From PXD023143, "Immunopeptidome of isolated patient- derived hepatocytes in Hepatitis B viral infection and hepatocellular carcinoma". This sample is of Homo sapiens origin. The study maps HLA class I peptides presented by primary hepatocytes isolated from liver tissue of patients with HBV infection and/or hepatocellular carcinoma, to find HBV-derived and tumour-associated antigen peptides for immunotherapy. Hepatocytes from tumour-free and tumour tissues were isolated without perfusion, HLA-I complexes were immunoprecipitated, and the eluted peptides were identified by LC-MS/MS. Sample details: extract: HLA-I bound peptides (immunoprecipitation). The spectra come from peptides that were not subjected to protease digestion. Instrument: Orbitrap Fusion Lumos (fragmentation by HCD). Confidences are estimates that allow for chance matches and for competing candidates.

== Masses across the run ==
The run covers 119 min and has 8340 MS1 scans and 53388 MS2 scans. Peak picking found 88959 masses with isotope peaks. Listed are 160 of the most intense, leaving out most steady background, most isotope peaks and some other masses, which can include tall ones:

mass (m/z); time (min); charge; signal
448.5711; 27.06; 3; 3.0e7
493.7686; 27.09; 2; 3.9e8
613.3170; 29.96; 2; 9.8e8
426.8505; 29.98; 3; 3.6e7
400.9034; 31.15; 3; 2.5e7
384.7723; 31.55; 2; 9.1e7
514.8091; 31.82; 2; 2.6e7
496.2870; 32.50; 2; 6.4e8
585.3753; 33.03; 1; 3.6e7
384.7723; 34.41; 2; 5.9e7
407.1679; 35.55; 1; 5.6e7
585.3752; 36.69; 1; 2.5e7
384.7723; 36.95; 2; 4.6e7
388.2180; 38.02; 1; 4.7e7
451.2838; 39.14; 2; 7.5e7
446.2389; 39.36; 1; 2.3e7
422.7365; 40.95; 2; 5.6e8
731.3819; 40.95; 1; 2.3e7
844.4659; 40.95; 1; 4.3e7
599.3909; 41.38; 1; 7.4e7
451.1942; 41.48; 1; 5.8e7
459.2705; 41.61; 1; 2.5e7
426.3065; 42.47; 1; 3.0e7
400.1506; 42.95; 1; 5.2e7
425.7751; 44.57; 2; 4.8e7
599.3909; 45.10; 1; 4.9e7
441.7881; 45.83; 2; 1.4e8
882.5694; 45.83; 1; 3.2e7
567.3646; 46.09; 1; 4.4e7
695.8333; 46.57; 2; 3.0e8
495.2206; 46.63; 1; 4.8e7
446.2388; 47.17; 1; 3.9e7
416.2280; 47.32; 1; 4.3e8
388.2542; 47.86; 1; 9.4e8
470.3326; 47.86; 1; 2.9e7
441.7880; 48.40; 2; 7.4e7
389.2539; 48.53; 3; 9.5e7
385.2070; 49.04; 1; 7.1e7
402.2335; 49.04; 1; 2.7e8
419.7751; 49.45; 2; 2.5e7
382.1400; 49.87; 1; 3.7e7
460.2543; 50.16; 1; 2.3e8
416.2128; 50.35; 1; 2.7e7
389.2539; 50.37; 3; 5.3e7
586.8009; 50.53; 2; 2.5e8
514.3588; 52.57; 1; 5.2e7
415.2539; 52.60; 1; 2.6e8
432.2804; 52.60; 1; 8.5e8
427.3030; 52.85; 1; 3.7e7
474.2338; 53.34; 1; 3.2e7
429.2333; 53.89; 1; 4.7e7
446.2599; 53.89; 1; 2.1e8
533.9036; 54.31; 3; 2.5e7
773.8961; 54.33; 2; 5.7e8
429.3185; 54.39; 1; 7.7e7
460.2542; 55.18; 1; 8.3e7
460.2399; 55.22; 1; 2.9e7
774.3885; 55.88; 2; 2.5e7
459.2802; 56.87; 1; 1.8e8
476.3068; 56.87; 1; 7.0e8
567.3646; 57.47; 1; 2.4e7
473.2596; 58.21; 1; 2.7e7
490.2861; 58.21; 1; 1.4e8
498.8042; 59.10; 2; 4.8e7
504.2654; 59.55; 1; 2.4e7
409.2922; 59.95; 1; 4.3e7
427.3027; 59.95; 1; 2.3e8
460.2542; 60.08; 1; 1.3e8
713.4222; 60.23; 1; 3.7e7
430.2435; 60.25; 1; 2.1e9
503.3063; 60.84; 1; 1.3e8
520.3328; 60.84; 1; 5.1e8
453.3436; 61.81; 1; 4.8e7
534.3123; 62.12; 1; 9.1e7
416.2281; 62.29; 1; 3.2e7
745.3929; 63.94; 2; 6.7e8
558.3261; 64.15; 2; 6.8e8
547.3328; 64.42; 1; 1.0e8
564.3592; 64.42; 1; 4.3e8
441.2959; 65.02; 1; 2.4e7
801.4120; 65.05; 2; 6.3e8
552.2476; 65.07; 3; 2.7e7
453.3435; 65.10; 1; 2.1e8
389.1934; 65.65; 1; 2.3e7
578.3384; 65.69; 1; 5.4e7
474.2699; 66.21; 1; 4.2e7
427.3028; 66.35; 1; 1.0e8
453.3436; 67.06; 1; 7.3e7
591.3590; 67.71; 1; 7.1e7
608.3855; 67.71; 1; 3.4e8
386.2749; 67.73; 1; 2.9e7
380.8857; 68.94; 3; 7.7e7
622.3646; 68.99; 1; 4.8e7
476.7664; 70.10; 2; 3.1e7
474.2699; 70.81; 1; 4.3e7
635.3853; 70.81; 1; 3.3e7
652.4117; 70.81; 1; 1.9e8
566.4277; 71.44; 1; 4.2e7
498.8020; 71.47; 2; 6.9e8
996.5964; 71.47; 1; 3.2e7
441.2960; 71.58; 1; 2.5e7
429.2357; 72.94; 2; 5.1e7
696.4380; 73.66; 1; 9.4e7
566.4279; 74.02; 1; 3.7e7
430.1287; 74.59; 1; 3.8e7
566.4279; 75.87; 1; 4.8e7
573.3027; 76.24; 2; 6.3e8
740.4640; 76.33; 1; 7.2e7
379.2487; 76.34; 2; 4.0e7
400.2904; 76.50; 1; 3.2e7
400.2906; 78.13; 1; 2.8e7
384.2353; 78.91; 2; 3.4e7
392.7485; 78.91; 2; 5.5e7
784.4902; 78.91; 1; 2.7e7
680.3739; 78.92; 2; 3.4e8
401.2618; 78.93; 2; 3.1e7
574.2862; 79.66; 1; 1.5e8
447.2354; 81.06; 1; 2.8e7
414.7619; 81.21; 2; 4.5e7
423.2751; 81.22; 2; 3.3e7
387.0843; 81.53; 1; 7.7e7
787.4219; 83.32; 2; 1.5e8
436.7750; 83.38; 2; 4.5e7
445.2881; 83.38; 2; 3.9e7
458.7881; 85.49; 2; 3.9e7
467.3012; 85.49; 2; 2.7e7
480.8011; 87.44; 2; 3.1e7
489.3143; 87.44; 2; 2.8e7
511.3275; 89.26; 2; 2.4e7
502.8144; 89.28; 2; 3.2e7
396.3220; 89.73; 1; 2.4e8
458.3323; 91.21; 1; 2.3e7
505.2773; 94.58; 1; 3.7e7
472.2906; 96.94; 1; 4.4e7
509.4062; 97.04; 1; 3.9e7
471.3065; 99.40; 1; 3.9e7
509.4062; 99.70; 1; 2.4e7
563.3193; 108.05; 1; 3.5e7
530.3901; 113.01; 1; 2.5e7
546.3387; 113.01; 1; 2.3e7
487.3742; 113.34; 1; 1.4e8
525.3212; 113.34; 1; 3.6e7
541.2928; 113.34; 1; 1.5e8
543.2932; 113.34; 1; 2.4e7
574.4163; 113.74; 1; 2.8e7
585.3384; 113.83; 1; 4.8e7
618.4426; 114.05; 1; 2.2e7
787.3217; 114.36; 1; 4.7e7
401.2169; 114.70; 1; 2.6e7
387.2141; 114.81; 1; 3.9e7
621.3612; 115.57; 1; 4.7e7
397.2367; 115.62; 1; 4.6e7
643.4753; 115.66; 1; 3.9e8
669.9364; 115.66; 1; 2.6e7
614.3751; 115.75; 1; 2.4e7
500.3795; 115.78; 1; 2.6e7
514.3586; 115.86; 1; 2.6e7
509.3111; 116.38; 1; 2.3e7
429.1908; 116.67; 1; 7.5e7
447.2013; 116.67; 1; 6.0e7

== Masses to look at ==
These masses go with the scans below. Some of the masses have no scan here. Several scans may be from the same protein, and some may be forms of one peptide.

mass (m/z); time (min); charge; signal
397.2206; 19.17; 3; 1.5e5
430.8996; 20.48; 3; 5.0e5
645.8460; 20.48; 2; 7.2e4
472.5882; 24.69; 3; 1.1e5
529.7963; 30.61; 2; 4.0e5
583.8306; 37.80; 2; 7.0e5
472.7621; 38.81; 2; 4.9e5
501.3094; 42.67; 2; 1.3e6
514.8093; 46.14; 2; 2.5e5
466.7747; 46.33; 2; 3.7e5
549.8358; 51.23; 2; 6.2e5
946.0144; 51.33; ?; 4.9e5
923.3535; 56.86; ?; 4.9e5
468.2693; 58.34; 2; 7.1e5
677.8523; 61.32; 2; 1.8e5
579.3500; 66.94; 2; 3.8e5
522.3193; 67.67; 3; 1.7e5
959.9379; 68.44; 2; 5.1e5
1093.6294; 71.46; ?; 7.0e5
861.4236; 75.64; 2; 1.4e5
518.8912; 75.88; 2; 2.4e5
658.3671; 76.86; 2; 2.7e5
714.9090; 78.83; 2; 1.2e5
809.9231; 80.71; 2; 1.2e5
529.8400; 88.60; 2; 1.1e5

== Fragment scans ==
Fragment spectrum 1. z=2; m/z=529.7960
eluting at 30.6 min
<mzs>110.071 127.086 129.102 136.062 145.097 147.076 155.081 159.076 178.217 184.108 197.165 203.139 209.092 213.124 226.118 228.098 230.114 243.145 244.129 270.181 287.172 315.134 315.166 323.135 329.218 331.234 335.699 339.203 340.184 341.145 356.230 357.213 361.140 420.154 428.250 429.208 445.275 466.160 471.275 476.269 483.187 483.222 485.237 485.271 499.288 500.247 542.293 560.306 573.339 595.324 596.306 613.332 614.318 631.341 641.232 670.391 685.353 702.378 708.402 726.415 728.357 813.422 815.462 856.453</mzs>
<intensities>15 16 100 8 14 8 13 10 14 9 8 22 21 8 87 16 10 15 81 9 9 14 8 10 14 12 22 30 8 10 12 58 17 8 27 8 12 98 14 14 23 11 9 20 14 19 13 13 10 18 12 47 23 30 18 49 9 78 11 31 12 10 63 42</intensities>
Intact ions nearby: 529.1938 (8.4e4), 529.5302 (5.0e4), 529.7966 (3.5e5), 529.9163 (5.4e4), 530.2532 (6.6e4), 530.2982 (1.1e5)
Ranking: {"DKIAADNKLA": 0.99}
Assignments:
- y2+, 203.139
- y3+, 331.234
- y4+, 445.275
- y5+, 560.306
- y6+, 631.341
- y7+, 702.378
- y8+, 815.462
- b2+, 244.129
- b3+, 357.213
- b4+, 428.250
- b5+, 499.288
- b6+, 614.318
- b7+, 728.357
- b8+, 856.453
- b9++, 485.271
- y5-H2O+, 542.293
- y6-H2O+, 613.332
- y7-NH3+, 685.353
- b2-H2O+, 226.118
- b3-H2O+, 339.203
- b3-NH3+, 340.184
- b6-H2O+, 596.306
- b9-H2O++, 476.269
- a3+, 329.218
- int. NK, 243.145
- int. NKL, 356.230
- int. ADNK, 429.208

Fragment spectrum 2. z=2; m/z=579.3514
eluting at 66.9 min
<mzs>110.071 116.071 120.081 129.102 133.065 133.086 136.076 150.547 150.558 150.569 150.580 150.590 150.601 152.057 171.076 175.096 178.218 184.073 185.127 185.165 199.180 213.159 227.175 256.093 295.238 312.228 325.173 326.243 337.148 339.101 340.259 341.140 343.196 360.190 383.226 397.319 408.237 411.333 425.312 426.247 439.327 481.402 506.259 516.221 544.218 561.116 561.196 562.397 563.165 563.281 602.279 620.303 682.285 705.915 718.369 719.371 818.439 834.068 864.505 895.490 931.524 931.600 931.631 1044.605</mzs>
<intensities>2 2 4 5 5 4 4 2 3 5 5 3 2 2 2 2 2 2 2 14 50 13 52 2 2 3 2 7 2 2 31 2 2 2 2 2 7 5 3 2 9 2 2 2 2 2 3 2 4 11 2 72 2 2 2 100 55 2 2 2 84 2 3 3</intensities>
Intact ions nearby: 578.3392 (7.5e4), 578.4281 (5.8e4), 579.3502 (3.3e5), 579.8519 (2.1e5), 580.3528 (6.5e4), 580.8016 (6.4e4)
Ranking: {"ILLVVGGIQM[+15.9949]V": 0.95}
Assignments:
- y4+, 506.259
- y5+, 563.281
- y6+, 620.303
- y7+, 719.371
- y8+, 818.439
- y9+, 931.524
- y10+, 1044.605
- b2+, 227.175
- b3+, 340.259
- b4+, 439.327
- a2+, 199.180
- a4+, 411.333
- int. LV-CO, 185.165
- int. LV, 213.159
- int. LVV, 312.228
- int. LLV, 326.243
- int. LLVV, 425.312

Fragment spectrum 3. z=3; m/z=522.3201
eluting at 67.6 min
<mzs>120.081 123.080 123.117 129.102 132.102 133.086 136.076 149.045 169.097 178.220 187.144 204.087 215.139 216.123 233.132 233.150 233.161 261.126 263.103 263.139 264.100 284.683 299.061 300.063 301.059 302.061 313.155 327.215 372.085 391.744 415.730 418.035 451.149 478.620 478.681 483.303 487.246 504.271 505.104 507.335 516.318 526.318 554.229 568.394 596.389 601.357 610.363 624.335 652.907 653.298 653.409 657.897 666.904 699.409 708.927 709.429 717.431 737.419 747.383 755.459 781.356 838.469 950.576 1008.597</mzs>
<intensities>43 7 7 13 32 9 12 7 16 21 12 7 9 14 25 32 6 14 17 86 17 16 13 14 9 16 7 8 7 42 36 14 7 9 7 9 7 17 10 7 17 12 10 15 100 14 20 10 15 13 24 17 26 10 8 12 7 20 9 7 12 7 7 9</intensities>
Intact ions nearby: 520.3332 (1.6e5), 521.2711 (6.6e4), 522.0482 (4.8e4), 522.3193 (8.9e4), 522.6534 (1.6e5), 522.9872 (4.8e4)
Ranking: {"GLRVGIPKETPALTI": 0.99}
Assignments:
- y1+, 132.102
- y2+, 233.150
- b3+, 327.215
- b5+, 483.303
- b6+, 596.389
- b9+, 950.576
- b10++, 526.318
- b12++, 610.363
- b13++, 666.904
- b14++, 717.431
- y2-H2O+, 215.139
- b12-H2O++, 601.357
- b13-H2O++, 657.897
- a6+, 568.394
- parent-H2O+++, 516.318
- int. PKETPA, 624.335

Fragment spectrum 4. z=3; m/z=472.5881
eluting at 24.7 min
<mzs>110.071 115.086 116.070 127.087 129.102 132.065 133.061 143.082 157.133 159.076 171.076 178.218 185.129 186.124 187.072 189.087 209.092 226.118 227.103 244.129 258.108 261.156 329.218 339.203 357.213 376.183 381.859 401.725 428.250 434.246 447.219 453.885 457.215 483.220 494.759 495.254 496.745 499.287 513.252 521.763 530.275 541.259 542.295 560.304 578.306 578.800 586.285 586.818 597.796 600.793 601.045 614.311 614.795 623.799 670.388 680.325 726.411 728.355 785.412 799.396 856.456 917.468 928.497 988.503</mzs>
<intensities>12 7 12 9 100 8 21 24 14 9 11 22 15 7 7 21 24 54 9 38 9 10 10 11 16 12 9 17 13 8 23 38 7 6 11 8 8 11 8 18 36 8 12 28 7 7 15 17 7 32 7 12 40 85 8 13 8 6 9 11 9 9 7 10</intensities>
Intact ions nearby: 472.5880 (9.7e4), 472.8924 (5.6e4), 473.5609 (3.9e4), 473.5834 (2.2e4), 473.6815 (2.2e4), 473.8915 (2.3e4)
Against scan 1, the neutral mass is about 357.17 Da heavier. The peaks in common include that scan's b2+, b3+, b4+, b5+, b6+, b7+ and b8+. Moved by the same mass: that scan's y2+ to 560.304 (y5+ here), y5+ to 917.468 (y8+ here), y6+ to 988.503 (y9+ here).
Ranking: {"DKIAADNKLADKN": 0.99}
Assignments:
- y1+, 133.061
- y2+, 261.156
- y3+, 376.183
- y4+, 447.219
- y5+, 560.304
- y7++, 401.725
- y8+, 917.468
- y9+, 988.503
- y9++, 494.759
- y10++, 530.275
- y11++, 586.818
- y12+++, 434.246
- b2+, 244.129
- b3+, 357.213
- b4+, 428.250
- b5+, 499.287
- b6+, 614.311
- b7+, 728.355
- b8+, 856.456
- b11++, 578.306
- y5-H2O+, 542.295
- y6-H2O+, 670.388
- y7-NH3+, 785.412
- y10-NH3++, 521.763
- b2-H2O+, 226.118
- b2-NH3+, 227.103
- b3-H2O+, 339.203
- a3+, 329.218
- int. AA-CO, 115.086
- int. AA, 143.082
- int. IA-CO, 157.133
- int. AD-CO, 159.076
- int. IA, 185.129
- int. AD, 187.072
- int. AAD, 258.108

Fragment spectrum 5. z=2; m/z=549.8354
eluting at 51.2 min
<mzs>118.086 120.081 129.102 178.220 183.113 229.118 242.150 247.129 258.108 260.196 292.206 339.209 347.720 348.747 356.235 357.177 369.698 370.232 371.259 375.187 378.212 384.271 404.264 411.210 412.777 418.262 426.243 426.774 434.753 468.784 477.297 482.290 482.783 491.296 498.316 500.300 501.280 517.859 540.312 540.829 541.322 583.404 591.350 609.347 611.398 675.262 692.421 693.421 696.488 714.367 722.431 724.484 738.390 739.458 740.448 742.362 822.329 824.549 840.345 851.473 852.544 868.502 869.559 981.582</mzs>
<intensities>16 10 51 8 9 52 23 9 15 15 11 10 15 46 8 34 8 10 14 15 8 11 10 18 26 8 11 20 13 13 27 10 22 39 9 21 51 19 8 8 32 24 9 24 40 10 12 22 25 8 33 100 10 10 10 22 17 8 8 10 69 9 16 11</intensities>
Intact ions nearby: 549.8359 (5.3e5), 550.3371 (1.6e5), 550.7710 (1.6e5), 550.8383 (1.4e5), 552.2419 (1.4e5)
Ranking: {"RVKNILQEV": 0.99}
Assignments:
- y1+, 118.086
- y2+, 247.129
- y3+, 375.187
- b3+, 384.271
- b4+, 498.316
- b5+, 611.398
- b6+, 724.484
- b7+, 852.544
- b7++, 426.774
- b8+, 981.582
- b8++, 491.296
- y2-H2O+, 229.118
- y3-H2O+, 357.177
- b7-NH3++, 418.262
- b8-H2O++, 482.290
- b8-NH3++, 482.783
- a5+, 583.404
- a6+, 696.488
- a7+, 824.549
- parent-H2O++, 540.829
- parent-NH3++, 541.322

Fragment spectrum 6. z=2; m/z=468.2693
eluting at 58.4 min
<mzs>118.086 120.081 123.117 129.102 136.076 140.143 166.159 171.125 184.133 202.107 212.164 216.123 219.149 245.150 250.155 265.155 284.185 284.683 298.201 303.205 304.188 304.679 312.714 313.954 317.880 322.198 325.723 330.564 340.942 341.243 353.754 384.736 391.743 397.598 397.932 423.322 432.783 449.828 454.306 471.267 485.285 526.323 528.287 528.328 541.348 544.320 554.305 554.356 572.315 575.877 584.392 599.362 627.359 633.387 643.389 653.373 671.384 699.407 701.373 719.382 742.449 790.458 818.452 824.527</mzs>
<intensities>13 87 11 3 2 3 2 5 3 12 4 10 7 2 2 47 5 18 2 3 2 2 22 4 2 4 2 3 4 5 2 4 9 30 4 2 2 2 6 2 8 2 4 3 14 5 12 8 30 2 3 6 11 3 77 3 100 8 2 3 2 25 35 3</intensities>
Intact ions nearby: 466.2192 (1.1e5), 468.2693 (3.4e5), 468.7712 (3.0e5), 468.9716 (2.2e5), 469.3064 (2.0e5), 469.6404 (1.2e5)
Ranking: {"GRLGSTVFV": 0.95}
Assignments:
- y1+, 118.086
- y2+, 265.155
- b5+, 471.267
- b6+, 572.315
- b7+, 671.384
- b8+, 818.452
- b6-H2O+, 554.305
- b7-H2O+, 653.373
- a6+, 544.320
- a7+, 643.389
- a8+, 790.458
- imm. F, 120.081

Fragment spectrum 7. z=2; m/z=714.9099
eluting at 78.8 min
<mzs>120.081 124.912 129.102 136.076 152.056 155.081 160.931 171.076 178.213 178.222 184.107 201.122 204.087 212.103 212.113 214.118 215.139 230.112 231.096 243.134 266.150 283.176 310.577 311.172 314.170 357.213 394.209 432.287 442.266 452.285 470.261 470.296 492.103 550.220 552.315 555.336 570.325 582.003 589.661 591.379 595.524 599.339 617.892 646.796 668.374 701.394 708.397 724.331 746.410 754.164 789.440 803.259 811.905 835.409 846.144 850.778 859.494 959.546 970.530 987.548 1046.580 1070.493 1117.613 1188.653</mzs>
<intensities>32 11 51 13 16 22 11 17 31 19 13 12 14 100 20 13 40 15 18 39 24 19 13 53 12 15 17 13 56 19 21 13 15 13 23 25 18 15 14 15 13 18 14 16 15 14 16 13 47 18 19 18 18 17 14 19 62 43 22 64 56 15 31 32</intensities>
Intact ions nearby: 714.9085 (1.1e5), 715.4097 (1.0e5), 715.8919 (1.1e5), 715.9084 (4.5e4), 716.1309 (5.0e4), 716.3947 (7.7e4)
Ranking: {"IDKLEFIQPNVI": 0.99}
Assignments:
- y4+, 442.266
- y5+, 570.325
- b3+, 357.213
- b4+, 470.296
- b5+, 599.339
- b6+, 746.410
- b7+, 859.494
- b8+, 987.548
- b4-H2O+, 452.285
- b8-NH3+, 970.530
- a2+, 201.122
- int. PNV, 311.172
- imm. F, 120.081

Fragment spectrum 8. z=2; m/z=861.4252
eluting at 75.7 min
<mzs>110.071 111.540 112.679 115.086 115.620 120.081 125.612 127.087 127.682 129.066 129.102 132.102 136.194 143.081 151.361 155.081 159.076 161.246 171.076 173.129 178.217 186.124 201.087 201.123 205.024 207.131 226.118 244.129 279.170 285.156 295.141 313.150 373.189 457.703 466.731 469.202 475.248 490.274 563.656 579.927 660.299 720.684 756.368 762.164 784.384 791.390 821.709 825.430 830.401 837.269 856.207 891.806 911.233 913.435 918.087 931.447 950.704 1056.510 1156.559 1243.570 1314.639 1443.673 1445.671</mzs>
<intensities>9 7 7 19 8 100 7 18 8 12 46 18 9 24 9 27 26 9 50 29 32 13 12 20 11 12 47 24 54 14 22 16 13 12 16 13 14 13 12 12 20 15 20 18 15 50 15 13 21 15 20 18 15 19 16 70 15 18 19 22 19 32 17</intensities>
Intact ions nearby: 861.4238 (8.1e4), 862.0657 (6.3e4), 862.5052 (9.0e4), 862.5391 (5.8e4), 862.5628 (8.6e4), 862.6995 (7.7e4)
Ranking: {"SLDDKPQFPGASAEFI": 0.90}
Assignments:
- y1+, 132.102
- y2+, 279.170
- y8+, 791.390
- b2+, 201.123
- b7+, 784.384
- b8+, 931.447
- b11+, 1156.559
- b13+, 1314.639
- b14+, 1443.673
- b8-H2O+, 913.435
- a2+, 173.129
- int. PGA, 226.118
- int. PGAS, 313.150
- int. PQF, 373.189
- imm. F, 120.081

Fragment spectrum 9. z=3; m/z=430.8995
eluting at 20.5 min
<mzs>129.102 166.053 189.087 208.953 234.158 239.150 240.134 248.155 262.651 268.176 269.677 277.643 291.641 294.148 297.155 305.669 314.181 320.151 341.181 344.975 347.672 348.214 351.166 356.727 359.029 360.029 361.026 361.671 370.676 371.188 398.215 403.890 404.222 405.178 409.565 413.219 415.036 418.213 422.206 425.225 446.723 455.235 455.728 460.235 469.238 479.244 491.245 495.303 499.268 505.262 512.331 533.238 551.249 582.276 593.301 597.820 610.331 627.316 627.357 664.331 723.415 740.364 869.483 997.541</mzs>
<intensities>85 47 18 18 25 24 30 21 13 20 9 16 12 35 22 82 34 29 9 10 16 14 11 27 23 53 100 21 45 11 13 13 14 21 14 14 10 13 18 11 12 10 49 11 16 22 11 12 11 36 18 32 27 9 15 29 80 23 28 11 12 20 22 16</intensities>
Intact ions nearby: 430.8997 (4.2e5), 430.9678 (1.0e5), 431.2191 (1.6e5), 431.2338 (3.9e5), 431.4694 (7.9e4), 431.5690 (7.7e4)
Ranking: {"KRVQDLEQKM[+15.9949]": 0.99}
Assignments:
- y1+, 166.053
- y2+, 294.148
- y3+, 422.206
- y4+, 551.249
- y5+, 664.331
- b4+, 512.331
- b5+, 627.357
- b5++, 314.181
- b7+, 869.483
- b8+, 997.541
- y3-NH3+, 405.178
- y4-H2O+, 533.238
- b2-NH3+, 268.176
- b4-NH3+, 495.303
- b4-NH3++, 248.155
- b5-NH3+, 610.331
- b5-NH3++, 305.669
- b6-NH3+, 723.415
- parent-CH4SO+++, 409.565
- parent-NH3+++, 425.225

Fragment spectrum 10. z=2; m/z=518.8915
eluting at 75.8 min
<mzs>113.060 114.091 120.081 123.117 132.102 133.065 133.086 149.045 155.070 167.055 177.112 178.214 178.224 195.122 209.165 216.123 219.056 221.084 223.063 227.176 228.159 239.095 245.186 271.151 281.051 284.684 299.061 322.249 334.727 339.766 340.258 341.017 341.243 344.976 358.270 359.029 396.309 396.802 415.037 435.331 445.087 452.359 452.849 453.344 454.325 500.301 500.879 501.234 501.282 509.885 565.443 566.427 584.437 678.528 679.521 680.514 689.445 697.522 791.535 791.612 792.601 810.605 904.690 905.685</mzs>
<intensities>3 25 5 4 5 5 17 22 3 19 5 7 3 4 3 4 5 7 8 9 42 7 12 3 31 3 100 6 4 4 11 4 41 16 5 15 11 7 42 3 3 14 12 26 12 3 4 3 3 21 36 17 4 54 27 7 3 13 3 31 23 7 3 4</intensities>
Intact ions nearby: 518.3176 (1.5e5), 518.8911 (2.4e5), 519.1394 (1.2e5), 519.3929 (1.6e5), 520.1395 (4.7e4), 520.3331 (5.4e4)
Ranking: {"LLILLLLLI": 0.50, "LLLLLLLLL": 0.10, "LLILILLLL": 0.05, "LILILLLLL": 0.05, "anything else": 0.30}
Mass alone cannot separate the I and L versions.
Assignments (best match):
- y1+, 132.102
- y2+, 245.186
- y3+, 358.270
- y5+, 584.437
- y6+, 697.522
- y7+, 810.605
- b2+, 227.176
- b3+, 340.258
- b4+, 453.344
- b5+, 566.427
- b7+, 792.601
- b8+, 905.685
- y1-H2O+, 114.091
- b2-H2O+, 209.165
- b3-H2O+, 322.249
- b4-H2O+, 435.331
- parent-H2O++, 509.885

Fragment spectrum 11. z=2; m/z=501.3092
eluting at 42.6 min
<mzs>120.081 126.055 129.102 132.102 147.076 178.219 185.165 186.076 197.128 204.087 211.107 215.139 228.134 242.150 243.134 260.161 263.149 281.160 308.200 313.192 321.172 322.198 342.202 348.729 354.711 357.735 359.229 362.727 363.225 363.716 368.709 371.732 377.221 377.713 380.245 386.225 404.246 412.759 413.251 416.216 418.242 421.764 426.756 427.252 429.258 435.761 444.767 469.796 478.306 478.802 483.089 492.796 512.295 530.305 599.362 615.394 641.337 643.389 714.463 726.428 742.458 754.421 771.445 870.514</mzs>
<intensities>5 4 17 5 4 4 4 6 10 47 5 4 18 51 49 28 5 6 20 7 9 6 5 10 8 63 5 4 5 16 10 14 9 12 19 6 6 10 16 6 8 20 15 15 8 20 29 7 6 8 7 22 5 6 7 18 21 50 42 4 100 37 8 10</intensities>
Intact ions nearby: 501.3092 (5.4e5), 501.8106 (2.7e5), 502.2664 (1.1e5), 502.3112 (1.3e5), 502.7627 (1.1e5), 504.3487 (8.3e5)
Ranking: {"GRSKTIVQL": 0.98}
Assignments:
- y1+, 132.102
- y2+, 260.161
- y3+, 359.229
- b4+, 429.258
- b5+, 530.305
- b6+, 643.389
- b6++, 322.198
- b7+, 742.458
- b7++, 371.732
- b8+, 870.514
- b8++, 435.761
- y2-H2O+, 242.150
- y2-NH3+, 243.134
- y3-NH3+, 342.202
- b5-H2O+, 512.295
- b6-H2O++, 313.192
- b7-H2O++, 362.727
- b8-H2O++, 426.756
- b8-NH3++, 427.252
- a6+, 615.394
- a7+, 714.463
- parent-NH3++, 492.796

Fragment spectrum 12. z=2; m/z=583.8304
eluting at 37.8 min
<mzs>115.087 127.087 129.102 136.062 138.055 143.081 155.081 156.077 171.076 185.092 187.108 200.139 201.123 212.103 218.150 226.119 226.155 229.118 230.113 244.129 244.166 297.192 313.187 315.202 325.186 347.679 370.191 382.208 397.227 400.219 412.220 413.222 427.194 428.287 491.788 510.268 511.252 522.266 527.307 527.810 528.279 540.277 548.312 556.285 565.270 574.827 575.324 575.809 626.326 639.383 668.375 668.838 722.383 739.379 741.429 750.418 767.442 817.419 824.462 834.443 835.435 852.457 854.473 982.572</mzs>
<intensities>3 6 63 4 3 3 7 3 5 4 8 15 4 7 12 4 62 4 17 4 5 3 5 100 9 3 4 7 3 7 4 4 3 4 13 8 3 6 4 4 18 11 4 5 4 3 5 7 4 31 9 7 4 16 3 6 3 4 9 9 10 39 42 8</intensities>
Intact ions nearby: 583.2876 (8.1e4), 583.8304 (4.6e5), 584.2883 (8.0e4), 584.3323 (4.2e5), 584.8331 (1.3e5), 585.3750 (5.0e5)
Ranking: {"[+42.0106]-AAKSQPNIPKA": 0.99}
Assignments:
- y2+, 218.150
- y3+, 315.202
- y4+, 428.287
- y6+, 639.383
- y7+, 767.442
- y8+, 854.473
- y9+, 982.572
- y9++, 491.788
- y10++, 527.307
- b2+, 185.092
- b3+, 313.187
- b4+, 400.219
- b5+, 528.279
- b7+, 739.379
- b7++, 370.191
- b8+, 852.457
- y2-H2O+, 200.139
- y2-NH3+, 201.123
- y3-H2O+, 297.192
- y7-NH3+, 750.418
- b4-H2O+, 382.208
- b5-H2O+, 510.268
- b5-NH3+, 511.252
- b8-H2O+, 834.443
- b8-NH3+, 835.435
- a8+, 824.462
- parent-H2O++, 574.827
- int. PN, 212.103
- int. QP, 226.119
- int. PK, 226.155
- int. PNI, 325.186
- int. SQPN, 427.194
- y10++ 13C, 527.810
- parent-H2O++ 13C, 575.324

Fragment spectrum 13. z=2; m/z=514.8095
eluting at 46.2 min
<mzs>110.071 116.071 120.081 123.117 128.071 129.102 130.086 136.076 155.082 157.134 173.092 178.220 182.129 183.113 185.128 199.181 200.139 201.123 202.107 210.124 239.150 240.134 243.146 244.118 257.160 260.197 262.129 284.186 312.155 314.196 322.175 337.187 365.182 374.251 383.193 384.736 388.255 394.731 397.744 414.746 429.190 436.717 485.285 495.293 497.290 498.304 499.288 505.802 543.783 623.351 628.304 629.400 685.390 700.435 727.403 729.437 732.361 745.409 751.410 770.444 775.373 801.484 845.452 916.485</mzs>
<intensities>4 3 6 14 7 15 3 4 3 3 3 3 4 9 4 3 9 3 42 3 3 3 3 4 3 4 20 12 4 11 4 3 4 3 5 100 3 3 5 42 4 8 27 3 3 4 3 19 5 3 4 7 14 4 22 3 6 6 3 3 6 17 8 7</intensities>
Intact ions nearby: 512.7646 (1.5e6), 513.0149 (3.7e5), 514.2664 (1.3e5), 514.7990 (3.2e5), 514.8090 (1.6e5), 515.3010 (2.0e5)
Ranking: {"QVTALQQKI": 0.99}
Assignments:
- y2+, 260.197
- y3+, 388.255
- y5+, 629.400
- y6+, 700.435
- y7+, 801.484
- y4-H2O+, 498.304
- y4-NH3+, 499.288
- b2-H2O+, 210.124
- b3-NH3+, 312.155
- b4-NH3+, 383.193
- b5-H2O+, 495.293
- b6-H2O+, 623.351
- b7-H2O+, 751.410
- a2+, 200.139
- parent-H2O++, 505.802

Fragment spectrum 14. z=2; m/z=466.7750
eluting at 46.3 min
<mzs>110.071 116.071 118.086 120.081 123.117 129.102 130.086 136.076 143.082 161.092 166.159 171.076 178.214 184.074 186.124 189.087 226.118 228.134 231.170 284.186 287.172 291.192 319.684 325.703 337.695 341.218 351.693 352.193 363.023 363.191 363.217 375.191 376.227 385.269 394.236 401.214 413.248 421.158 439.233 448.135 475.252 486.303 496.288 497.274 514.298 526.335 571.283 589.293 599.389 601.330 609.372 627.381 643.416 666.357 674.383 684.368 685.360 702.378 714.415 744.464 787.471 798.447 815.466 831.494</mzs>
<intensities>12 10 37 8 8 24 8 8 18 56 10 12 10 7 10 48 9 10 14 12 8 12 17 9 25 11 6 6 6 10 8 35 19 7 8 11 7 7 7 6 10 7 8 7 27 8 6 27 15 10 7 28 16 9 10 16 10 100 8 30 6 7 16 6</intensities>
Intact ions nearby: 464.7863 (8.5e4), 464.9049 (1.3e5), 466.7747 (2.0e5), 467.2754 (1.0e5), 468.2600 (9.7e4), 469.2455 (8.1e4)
Ranking: {"TSTGKNLLV": 0.99}
Assignments:
- y1+, 118.086
- y2+, 231.170
- y6+, 643.416
- y7+, 744.464
- y8+, 831.494
- b2+, 189.087
- b5+, 475.252
- b6+, 589.293
- b7+, 702.378
- b7++, 351.693
- b8+, 815.466
- b2-H2O+, 171.076
- b6-H2O+, 571.283
- b7-H2O+, 684.368
- a2+, 161.092
- a7+, 674.383
- a8+, 787.471
- int. GK, 186.124
- int. NL, 228.134
- int. TGK, 287.172
- int. NLL, 341.218
- int. TGKN, 401.214
- int. GKNL, 413.248

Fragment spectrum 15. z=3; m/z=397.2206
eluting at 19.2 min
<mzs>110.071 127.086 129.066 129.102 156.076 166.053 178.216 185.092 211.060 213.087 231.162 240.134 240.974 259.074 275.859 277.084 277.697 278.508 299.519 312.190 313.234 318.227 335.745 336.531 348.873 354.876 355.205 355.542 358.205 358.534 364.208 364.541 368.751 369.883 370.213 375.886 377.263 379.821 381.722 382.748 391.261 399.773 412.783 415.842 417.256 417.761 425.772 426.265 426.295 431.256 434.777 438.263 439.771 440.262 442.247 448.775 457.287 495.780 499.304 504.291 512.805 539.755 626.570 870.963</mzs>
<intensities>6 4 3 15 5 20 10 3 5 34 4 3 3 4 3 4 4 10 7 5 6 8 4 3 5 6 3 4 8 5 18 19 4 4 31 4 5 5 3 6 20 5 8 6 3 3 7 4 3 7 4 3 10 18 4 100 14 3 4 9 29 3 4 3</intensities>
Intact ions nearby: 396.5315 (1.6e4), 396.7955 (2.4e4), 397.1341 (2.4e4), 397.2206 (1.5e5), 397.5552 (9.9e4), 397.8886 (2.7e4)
Ranking: {"RRLKVQDQM[+15.9949]": 0.99}
Assignments:
- y1+, 166.053
- b3+, 426.295
- b4++, 277.697
- b6++, 391.261
- b7++, 448.775
- b8++, 512.805
- y2-NH3+, 277.084
- b5-H2O++, 318.227
- b6-NH3++, 382.748
- b7-H2O++, 439.771
- b7-NH3++, 440.262
- b8-NH3++, 504.291
- parent-CH4SO+++, 375.886

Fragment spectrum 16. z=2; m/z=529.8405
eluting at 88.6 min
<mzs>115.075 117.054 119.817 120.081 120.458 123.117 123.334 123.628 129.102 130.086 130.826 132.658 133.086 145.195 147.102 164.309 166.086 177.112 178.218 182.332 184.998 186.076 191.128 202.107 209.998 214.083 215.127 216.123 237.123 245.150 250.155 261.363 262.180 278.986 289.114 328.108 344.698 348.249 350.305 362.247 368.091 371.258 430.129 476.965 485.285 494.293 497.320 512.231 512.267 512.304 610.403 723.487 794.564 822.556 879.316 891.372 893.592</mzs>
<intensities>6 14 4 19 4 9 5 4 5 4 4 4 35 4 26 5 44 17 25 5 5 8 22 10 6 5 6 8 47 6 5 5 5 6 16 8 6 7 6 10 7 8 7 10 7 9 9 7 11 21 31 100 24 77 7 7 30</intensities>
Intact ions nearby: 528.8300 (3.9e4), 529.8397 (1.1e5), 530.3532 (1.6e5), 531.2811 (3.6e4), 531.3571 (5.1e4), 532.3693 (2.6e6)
Ranking: {"QRVLLLVAF": 0.98}
Assignments:
- y1+, 166.086
- y2+, 237.123
- b4+, 497.320
- b5+, 610.403
- b6+, 723.487
- b6++, 362.247
- b7+, 822.556
- b8+, 893.592
- a7+, 794.564
- imm. F, 120.081

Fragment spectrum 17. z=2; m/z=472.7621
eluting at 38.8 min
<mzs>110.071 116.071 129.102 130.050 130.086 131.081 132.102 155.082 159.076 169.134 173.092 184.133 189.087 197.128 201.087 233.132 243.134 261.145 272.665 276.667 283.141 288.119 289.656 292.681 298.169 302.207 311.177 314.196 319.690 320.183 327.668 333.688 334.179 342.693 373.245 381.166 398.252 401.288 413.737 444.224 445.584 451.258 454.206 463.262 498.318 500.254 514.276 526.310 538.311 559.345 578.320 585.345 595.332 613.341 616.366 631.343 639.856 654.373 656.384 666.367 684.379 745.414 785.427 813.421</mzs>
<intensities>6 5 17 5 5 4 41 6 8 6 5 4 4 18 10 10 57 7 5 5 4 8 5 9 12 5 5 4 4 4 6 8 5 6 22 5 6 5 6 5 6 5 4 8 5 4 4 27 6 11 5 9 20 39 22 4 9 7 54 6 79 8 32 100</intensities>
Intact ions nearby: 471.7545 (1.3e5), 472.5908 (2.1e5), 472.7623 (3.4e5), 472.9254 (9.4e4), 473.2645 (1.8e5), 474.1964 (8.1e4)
Ranking: {"GRIAQSAEL": 0.99}
Assignments:
- y1+, 132.102
- y2+, 261.145
- b4+, 398.252
- b5+, 526.310
- b6+, 613.341
- b7+, 684.379
- b7++, 342.693
- b8+, 813.421
- y2-H2O+, 243.134
- b6-H2O+, 595.332
- b6-H2O++, 298.169
- b7-H2O+, 666.367
- b7-H2O++, 333.688
- b7-NH3++, 334.179
- a5+, 498.318
- a6+, 585.345
- a7+, 656.384
- a8+, 785.427
- int. SA-CO, 131.081
- int. SA, 159.076
- int. AE-CO, 173.092
- int. AE, 201.087
- int. SAE, 288.119

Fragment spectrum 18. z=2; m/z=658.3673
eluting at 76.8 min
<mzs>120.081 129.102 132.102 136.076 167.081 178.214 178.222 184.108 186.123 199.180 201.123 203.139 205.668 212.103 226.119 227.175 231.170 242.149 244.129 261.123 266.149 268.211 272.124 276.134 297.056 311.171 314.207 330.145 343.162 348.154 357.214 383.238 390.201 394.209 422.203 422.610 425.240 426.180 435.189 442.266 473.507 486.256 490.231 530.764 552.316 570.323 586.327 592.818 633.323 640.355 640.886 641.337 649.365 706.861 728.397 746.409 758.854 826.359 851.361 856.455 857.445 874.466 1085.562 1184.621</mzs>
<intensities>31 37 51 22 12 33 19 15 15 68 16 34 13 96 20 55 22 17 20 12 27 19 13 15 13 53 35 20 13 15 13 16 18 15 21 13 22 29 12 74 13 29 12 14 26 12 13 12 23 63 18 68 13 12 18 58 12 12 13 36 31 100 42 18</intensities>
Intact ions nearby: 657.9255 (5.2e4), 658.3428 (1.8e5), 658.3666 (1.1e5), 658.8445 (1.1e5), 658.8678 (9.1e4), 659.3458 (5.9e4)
Relative to scan 7, the neutral mass is about 113.09 Da lighter. Shared peaks include scan 7's y4+ and y5+. Shifted by that mass: that scan's b3+ to 244.129 (b2+ here), b4+ to 357.214 (b3+ here), b5+ to 486.256 (b4+ here), b6+ to 633.323 (b5+ here), b7+ to 746.409 (b6+ here).
Ranking: {"DKLEFIQPNVI": 0.99}
Assignments:
- y1+, 132.102
- y2+, 231.170
- y4+, 442.266
- y5+, 570.323
- b2+, 244.129
- b3+, 357.214
- b4+, 486.256
- b5+, 633.323
- b6+, 746.409
- b7+, 874.466
- b9+, 1085.562
- b10+, 1184.621
- b10++, 592.818
- y4-NH3+, 425.240
- b2-H2O+, 226.119
- b6-H2O+, 728.397
- b7-H2O+, 856.455
- b7-NH3+, 857.445
- parent-H2O++, 649.365
- int. PNV, 311.171
- int. LEF, 390.201
- imm. F, 120.081

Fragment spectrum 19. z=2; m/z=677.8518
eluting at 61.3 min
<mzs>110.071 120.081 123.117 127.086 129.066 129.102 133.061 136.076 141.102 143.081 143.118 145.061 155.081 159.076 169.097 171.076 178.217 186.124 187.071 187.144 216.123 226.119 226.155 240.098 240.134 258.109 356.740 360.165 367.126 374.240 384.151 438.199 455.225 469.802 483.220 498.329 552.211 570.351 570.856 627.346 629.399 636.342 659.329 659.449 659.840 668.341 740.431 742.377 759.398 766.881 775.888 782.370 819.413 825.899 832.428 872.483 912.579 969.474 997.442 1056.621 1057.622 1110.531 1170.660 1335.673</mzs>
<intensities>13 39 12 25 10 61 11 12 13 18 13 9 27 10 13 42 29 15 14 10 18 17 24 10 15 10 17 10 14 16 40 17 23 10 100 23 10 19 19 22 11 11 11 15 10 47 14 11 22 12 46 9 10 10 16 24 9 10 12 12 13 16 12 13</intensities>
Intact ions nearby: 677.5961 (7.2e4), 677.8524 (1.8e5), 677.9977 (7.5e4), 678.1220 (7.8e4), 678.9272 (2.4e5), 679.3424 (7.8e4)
Ranking: {"[-17.0265]-QSANVLGEAQKLN": 0.99}
Assignments:
- y1+, 133.061
- y3+, 374.240
- y7+, 759.398
- y8+, 872.483
- b4+, 384.151
- b5+, 483.220
- b8+, 782.370
- y7-NH3+, 742.377
- b4-NH3+, 367.126
- a2+, 171.076
- a5+, 455.225
- int. GEA-H2O, 240.098
- int. GEA, 258.109

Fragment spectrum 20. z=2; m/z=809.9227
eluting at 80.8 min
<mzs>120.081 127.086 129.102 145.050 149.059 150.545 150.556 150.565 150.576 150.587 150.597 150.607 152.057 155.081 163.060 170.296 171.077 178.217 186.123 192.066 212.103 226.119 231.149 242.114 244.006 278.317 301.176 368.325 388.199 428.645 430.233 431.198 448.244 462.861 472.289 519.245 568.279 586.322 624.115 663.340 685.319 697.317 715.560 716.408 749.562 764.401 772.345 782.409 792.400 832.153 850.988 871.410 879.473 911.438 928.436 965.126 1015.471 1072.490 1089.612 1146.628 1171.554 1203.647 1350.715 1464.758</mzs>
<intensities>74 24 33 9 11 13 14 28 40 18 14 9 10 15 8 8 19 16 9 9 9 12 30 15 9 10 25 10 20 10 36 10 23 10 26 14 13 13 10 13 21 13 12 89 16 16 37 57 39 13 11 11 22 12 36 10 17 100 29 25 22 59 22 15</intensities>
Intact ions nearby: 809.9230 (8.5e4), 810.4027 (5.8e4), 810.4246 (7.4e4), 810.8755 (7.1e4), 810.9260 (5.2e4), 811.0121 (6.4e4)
Ranking: {"GPGGFGGPLYPFPRTV": 0.99}
Assignments:
- y4+, 472.289
- y6+, 716.408
- y7+, 879.473
- y9+, 1089.612
- y10+, 1146.628
- y11+, 1203.647
- y12+, 1350.715
- y14+, 1464.758
- b2+, 155.081
- b3+, 212.103
- a2+, 127.086
- imm. F, 120.081

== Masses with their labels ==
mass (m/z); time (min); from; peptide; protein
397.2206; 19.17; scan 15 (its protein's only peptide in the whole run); RRLKVQDQM[+15.9949]; NUP54 (rests on one peptide)
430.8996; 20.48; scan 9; KRVQDLEQKM[+15.9949]; STAT3
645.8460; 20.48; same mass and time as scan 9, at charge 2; KRVQDLEQKM[+15.9949]; STAT3
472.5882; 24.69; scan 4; DKIAADNKLADKN; spa of Staphylococcus aureus, a contaminant
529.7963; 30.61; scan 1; DKIAADNKLA; spa of Staphylococcus aureus, a contaminant
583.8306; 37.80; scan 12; [+42.0106]-AAKSQPNIPKA; DHCR7
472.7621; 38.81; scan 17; GRIAQSAEL; MACF1
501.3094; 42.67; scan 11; GRSKTIVQL; MACF1
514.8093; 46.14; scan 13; QVTALQQKI; SYNE2
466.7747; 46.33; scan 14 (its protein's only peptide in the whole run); TSTGKNLLV; LBR (rests on one peptide)
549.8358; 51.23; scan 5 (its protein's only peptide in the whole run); RVKNILQEV; KIF19 (rests on one peptide)
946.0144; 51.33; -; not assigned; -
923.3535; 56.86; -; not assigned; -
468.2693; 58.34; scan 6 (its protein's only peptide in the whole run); GRLGSTVFV; HNRNPM (rests on one peptide)
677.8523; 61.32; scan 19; [-17.0265]-QSANVLGEAQKLN; spa of Staphylococcus aureus, a contaminant
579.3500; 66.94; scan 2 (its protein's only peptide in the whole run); ILLVVGGIQM[+15.9949]V; TM4SF4 (rests on one peptide)
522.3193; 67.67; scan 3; GLRVGIPKETPALTI; ACAA2
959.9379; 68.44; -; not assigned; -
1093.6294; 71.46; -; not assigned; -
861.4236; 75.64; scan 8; SLDDKPQFPGASAEFI; BCKDHA
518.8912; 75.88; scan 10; LLILLLLLI (only a guess); SYNE2 (or a close relative), if the peptide is right
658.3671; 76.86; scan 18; DKLEFIQPNVI; BCKDHA
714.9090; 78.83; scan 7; IDKLEFIQPNVI; BCKDHA
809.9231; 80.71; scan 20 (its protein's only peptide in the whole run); GPGGFGGPLYPFPRTV; HHEX (rests on one peptide)
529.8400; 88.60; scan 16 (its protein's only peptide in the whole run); QRVLLLVAF; UGT3A1 (rests on one peptide)

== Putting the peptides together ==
- Scans 1, 4 and 19: 3 peptides of Immunoglobulin G-binding protein A (spa, P38507, Staphylococcus aureus), a common contaminant. These scans cover residues 74-86 and 435-447 of its 508 residues.
- Scans 7, 8 and 18: 3 peptides of 2-oxoisovalerate dehydrogenase subunit alpha, mitochondrial (BCKDHA, P12694). These scans cover residues 47-73 of its 445 residues.
- Scans 11 and 17: 2 peptides of Microtubule-actin cross-linking factor 1, isoforms 1/2/3/4/5 (MACF1, Q9UPN3). These scans cover residues 850-858 and 5409-5417 of its 7388 residues.